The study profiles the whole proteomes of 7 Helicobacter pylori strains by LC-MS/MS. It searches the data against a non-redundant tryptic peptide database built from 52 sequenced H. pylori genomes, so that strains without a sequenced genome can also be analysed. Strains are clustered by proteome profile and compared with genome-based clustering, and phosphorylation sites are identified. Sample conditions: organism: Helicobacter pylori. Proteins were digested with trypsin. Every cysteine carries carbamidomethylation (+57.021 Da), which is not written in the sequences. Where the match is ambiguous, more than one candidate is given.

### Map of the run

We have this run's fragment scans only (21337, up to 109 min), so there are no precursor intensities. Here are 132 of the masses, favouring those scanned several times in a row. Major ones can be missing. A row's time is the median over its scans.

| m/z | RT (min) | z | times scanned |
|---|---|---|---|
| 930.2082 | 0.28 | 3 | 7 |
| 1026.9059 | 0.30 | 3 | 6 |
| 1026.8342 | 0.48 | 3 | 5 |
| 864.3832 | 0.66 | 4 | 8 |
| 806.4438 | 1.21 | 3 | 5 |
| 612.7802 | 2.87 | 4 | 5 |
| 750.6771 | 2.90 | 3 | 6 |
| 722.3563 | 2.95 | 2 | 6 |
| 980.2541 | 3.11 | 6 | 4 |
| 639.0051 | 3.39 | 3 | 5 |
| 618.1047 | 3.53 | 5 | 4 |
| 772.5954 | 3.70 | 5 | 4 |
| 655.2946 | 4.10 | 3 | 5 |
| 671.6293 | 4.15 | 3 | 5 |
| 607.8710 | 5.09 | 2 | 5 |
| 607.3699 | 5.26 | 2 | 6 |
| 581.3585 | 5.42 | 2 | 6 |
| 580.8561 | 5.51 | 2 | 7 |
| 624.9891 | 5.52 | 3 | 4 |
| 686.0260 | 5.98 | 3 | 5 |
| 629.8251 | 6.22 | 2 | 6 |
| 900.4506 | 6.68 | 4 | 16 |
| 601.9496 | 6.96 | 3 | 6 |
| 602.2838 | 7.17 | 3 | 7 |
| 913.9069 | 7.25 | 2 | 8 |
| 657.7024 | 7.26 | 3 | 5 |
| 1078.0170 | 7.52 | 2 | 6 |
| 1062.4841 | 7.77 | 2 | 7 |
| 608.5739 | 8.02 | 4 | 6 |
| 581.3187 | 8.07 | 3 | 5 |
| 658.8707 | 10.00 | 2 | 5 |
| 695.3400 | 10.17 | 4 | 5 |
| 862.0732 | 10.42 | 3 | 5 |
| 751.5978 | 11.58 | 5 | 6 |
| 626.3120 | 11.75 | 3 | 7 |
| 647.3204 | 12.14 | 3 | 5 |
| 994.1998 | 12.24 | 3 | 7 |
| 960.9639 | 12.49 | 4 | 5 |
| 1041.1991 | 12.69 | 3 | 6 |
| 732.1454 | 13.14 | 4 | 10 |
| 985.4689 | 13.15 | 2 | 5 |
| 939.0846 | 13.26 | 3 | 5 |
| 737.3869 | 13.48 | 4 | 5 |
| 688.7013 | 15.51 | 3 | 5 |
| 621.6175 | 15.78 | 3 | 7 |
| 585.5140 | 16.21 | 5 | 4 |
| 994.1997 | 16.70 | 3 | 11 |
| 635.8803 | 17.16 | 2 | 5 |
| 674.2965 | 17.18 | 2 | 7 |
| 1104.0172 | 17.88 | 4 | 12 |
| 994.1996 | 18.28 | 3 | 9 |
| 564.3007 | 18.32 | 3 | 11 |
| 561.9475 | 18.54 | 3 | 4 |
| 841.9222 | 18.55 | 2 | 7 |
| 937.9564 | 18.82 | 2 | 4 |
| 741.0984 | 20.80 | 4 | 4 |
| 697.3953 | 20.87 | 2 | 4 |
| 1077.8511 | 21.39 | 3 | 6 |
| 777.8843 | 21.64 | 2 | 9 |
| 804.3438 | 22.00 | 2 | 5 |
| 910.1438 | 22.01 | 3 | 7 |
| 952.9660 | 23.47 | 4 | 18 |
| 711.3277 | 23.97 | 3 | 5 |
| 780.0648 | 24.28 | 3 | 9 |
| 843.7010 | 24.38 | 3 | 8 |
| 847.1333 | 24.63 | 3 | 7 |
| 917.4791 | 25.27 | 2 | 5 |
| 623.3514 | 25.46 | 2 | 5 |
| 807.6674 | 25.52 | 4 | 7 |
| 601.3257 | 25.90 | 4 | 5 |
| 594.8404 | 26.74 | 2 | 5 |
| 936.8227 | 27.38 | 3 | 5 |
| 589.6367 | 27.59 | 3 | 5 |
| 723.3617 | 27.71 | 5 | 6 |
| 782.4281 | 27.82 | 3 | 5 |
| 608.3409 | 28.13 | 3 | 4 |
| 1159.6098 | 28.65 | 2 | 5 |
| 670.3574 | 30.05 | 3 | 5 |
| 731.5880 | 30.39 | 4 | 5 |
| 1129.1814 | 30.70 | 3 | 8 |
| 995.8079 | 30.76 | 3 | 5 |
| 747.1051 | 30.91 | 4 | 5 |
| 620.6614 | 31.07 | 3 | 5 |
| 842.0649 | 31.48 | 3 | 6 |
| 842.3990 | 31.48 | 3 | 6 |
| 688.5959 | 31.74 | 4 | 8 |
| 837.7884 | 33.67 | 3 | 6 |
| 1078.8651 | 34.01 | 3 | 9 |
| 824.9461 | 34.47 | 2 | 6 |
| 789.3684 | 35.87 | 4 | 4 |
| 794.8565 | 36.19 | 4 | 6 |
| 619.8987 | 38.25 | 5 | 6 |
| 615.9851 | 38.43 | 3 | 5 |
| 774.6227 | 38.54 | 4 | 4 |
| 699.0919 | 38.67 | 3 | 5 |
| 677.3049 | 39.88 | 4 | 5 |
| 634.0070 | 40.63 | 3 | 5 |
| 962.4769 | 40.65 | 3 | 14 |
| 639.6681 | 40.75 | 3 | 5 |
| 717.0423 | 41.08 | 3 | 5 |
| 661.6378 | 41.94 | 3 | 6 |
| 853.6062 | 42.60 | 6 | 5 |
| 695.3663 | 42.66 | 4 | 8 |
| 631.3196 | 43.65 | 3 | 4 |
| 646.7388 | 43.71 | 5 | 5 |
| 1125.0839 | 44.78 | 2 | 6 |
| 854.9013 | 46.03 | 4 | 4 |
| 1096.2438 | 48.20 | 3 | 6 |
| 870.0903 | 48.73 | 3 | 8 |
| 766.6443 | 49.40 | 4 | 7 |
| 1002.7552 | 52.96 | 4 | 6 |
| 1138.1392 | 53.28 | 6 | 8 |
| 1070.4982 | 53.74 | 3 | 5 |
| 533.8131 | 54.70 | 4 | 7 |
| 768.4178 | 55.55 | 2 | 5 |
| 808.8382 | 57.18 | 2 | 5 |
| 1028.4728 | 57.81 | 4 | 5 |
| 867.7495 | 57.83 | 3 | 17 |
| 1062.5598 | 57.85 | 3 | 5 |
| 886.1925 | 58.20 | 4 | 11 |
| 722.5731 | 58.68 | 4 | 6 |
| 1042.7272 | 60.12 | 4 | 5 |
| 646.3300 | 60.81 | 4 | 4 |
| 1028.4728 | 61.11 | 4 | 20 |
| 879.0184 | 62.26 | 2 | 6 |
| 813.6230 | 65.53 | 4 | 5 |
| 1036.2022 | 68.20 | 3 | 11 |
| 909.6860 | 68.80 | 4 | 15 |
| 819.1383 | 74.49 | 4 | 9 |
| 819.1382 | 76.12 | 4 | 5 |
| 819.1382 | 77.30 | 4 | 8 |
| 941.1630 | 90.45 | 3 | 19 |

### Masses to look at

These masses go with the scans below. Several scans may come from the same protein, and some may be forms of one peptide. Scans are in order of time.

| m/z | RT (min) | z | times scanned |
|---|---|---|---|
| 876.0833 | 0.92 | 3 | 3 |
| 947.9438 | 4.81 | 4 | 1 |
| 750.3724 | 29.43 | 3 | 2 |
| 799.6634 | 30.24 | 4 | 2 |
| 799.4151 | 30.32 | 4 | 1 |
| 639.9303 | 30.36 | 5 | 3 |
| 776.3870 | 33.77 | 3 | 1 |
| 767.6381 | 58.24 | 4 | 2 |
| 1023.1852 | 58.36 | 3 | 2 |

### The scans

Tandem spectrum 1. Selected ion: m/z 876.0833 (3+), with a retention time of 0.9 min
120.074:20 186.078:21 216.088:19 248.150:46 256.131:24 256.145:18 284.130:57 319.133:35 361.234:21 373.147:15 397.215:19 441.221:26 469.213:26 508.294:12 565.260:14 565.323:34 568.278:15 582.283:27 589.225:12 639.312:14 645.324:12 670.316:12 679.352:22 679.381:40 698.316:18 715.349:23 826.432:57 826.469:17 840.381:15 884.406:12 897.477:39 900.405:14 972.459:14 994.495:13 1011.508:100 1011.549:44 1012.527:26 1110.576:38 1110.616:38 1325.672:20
Matches:
1. ANPWLGNFAAGNSSQVNAFNGFITK selected as M+1 | possible
2. ANPWLGN(+0.98)FAAGNSSQVNAFNGFITK | unlikely
3. ANPWLGNFAAGN(+0.98)SSQVNAFNGFITK | unlikely
Explained peaks (best match): y3 361.234, y5 565.323, y7 826.432, y8 897.477, y9 1011.508, y10 1110.576, y12 1325.672, b4 469.213, b5 582.283, b6 639.312, b8 900.405, y9-NH3 994.495, b5-NH3 565.260, a4 441.221, int(GNF) 319.133, int(PWL) 397.215, int(PWLGN) 568.278, int(PWLGNF) 715.349

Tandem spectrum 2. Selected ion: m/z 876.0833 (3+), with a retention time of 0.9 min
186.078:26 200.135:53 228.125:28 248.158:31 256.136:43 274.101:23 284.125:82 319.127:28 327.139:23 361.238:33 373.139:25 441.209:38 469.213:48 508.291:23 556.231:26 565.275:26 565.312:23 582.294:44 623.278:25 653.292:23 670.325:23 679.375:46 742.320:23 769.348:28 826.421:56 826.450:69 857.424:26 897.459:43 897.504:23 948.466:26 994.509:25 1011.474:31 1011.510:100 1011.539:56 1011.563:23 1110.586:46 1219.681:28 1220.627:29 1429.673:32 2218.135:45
Matches:
1. ANPWLGNFAAGNSSQVNAFNGFITK selected as M+1 | possible
2. ANPWLGNFAAGN(+0.98)SSQVNAFNGFITK | unlikely
3. ANPWLGN(+0.98)FAAGNSSQVNAFNGFITK | unlikely
Explained peaks (best match): y2 248.158, y3 361.238, y6 679.375, y7 826.450, y8 897.459, y9 1011.539, y10 1110.586, y23(2+) 1220.627, b4 469.213, b5 582.294, y9-NH3 994.509, b5-NH3 565.275

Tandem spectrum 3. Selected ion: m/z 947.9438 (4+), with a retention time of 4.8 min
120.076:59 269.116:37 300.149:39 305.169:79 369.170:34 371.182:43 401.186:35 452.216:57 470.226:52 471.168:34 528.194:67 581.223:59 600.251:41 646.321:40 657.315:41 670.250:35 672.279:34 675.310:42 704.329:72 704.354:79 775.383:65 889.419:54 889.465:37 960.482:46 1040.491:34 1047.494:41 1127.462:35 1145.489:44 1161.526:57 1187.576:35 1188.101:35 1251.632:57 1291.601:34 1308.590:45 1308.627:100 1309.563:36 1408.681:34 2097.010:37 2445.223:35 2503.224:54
Matches:
1. QASVTMGPSGNGGAAGAFLDAALAQHVFNSANAGNDLSAK selected as M+1 | unlikely
2. QASVTMGPSGN(+0.98)GGAAGAFLDAALAQHVFNSANAGNDLSAK | unlikely
Explained peaks (best match): y7 704.354, y8 775.383, y10 960.482, y11 1047.494, y13 1308.627, y23(2+) 1187.576, y24 2445.223, y25(2+) 1251.632, b7 675.310, y13-NH3 1291.601, y21-NH3 2097.010, b4-NH3 369.170, b5-NH3 470.226, b7-H2O 657.315, b13-NH3 1127.462

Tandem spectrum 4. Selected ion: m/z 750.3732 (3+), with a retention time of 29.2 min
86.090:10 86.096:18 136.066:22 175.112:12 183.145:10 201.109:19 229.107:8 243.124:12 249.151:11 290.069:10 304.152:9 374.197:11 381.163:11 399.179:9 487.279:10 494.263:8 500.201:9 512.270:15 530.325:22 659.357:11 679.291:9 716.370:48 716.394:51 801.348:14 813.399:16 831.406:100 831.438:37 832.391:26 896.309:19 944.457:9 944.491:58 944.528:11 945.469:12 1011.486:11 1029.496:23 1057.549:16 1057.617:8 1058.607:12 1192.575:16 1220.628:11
Matches:
1. EVSTLCEPLYLIDGELLER | probable
Explained peaks: y4 530.325, y5 659.357, y6 716.394, y7 831.406, y8 944.491, y10 1220.628, b9 1029.496, b10 1192.575, y7-H2O 813.399, b4-H2O 399.179, b5-H2O 512.270, b7-H2O 801.348, b9-H2O 1011.486, imm L/I 86.096

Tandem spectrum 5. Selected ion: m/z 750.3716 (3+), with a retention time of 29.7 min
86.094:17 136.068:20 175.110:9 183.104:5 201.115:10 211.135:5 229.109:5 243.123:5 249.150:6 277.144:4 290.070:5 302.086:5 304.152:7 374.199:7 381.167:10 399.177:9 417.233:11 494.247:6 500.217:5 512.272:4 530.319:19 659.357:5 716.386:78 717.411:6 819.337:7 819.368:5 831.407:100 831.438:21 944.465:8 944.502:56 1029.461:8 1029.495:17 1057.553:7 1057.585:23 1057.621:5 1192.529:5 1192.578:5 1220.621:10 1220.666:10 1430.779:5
The same precursor as scan 4. Recurring here: that scan's b9, b10, y4, y6, y7 and y8.
Matches:
1. EVSTLCEPLYLIDGELLER | probable
Explained peaks: y4 530.319, y6 716.386, y7 831.407, y8 944.502, y9 1057.585, y10 1220.666, y12 1430.779, b7 819.368, b9 1029.495, b10 1192.578, b5-H2O 512.272, int(LCEP) 500.217, imm L/I 86.094

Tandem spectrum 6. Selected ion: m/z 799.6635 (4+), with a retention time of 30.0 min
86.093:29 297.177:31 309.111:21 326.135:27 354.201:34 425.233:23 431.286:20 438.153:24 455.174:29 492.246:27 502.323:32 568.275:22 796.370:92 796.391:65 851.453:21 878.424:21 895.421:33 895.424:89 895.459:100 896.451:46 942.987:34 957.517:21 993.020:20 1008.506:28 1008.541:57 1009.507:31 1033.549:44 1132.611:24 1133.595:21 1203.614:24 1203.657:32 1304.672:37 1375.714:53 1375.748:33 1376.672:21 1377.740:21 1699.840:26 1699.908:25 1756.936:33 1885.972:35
Matches:
1. (+42.01)-MDQEILDVLIVGAGPGGIATAVECEIAGVKK | probable
Explained peaks: y9 1033.549, y10 1132.611, y11 1203.657, y12 1304.672, y13 1375.714, y17 1699.908, y18 1756.936, y20(2+) 942.987

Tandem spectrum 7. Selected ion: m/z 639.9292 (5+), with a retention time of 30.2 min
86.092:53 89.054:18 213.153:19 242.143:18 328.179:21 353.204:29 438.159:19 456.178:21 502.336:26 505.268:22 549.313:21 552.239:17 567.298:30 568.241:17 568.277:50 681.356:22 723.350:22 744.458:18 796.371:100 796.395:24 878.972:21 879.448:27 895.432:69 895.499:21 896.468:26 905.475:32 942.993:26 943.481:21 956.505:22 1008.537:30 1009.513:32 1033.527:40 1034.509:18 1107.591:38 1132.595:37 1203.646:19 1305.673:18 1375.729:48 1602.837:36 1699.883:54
Same neutral mass as scan 6, in a different charge state and at about the same time. Shared peaks include scan 6's y9, y10, y11, y13, y17 and y20(2+).
Matches:
1. (+42.01)-MDQEILDVLIVGAGPGGIATAVECEIAGVKK | probable
Explained peaks: y5 502.336, y7 744.458, y9 1033.527, y10 1132.595, y11 1203.646, y13 1375.729, y16 1602.837, y17 1699.883, y17(3+) 567.298, y18(2+) 878.972, y20(2+) 942.993, y19-H2O(2+) 905.475

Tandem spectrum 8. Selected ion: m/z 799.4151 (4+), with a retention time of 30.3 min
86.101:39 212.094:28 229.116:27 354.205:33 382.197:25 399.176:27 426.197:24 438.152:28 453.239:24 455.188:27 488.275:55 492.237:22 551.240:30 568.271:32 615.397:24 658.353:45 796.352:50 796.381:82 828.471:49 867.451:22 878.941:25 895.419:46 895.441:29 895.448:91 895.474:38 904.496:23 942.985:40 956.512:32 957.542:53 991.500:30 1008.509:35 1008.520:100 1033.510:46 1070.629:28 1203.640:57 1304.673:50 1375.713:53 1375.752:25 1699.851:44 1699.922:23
Matches:
1. (+42.01)-MNQEILDVLIVGAGPGGIATAVECEIAGVKK | possible
Explained peaks: y8 904.496, y11 1203.640, y12 1304.673, y13 1375.713, y17 1699.922, y20(2+) 942.985

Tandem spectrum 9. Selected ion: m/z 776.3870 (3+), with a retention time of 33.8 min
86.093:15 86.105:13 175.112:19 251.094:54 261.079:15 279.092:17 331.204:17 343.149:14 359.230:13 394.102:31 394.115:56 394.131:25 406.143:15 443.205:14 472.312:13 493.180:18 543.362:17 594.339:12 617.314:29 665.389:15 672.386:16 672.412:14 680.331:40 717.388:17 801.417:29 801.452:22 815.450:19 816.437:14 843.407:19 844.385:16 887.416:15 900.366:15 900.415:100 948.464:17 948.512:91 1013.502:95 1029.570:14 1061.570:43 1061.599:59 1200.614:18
Matches:
1. EMLQGLASGIQSVIGYGYEGVR | probable
Explained peaks: y3 331.204, y6 680.331, y7 843.407, y8 900.415, y9 1013.502, b9 887.416, imm L/I 86.093

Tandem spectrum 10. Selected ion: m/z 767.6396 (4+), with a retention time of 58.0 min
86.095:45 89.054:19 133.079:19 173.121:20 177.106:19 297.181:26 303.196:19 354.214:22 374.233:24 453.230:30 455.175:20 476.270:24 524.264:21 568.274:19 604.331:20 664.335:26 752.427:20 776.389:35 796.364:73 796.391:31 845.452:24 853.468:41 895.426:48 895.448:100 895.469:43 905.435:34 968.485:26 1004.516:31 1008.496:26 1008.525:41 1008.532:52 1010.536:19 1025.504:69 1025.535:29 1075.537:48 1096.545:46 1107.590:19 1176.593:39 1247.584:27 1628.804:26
Compared with scan 6, the neutral mass is about 128.10 Da lighter. Moved by the same mass: scan 6's y9 to 905.435 (y8 here), y10 to 1004.516 (y9 here), y12 to 1176.593 (y11 here).
Matches:
1. (+42.01)-MDQEILDVLIVGAGPGGIATAVECEIAGVK | possible
Explained peaks: y3 303.196, y4 374.233, y7 776.389, y8 905.435, y8(2+) 453.230, y9 1004.516, y10 1075.537, y11 1176.593, y17 1628.804, imm L/I 86.095

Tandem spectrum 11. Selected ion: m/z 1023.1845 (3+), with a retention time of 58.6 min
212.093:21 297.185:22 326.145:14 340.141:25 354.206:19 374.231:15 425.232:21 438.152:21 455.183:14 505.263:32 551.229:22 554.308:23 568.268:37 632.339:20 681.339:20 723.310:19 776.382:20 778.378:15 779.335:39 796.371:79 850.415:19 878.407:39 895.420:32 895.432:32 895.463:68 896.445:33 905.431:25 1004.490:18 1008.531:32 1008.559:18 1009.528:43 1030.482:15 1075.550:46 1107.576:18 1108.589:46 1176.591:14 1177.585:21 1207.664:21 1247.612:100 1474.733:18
Against scan 7, the neutral mass is about 128.08 Da lighter. Shifted by that mass: that scan's y9 to 905.431 (y8 here), y11 to 1075.550 (y10 here), y16 to 1474.733 (y15 here).
Matches:
1. (+42.01)-MDQEILDVLIVGAGPGGIATAVECEIAGVK | possible
Explained peaks: y4 374.231, y7 776.382, y8 905.431, y9 1004.490, y10 1075.550, y11 1176.591, y12 1247.612, y15 1474.733, y18(2+) 850.415

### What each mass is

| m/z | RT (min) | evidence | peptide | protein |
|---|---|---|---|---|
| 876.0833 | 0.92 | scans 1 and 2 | ANPWLGNFAAGNSSQVNAFNGFITK selected as M+1 (modification uncertain) | alpB |
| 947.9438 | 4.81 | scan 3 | QASVTMGPSGNGGAAGAFLDAALAQHVFNSANAGNDLSAK selected as M+1 (only a guess) | a variant or close relative of alpB, if the peptide is right |
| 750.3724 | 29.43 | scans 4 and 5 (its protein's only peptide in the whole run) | EVSTLCEPLYLIDGELLER | a variant or close relative of pdxA (rests on one peptide) |
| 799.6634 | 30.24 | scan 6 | (+42.01)-MDQEILDVLIVGAGPGGIATAVECEIAGVKK | NAD(P)/FAD-dependent oxidoreductase (A0AAW8XE08) |
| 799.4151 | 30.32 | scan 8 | (+42.01)-MNQEILDVLIVGAGPGGIATAVECEIAGVKK (uncertain) | a variant or close relative of NAD(P)/FAD-dependent oxidoreductase (A0AAW8XE08), if the peptide is right |
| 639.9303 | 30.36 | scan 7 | (+42.01)-MDQEILDVLIVGAGPGGIATAVECEIAGVKK | NAD(P)/FAD-dependent oxidoreductase (A0AAW8XE08) |
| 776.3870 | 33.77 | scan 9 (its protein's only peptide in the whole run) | EMLQGLASGIQSVIGYGYEGVR | Nucleoside permease (A0AAE7P5R4) (rests on one peptide) |
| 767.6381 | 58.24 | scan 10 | (+42.01)-MDQEILDVLIVGAGPGGIATAVECEIAGVK (uncertain) | NAD(P)/FAD-dependent oxidoreductase (A0AAW8XE08), if the peptide is right |
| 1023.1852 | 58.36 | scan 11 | (+42.01)-MDQEILDVLIVGAGPGGIATAVECEIAGVK (uncertain) | NAD(P)/FAD-dependent oxidoreductase (A0AAW8XE08), if the peptide is right |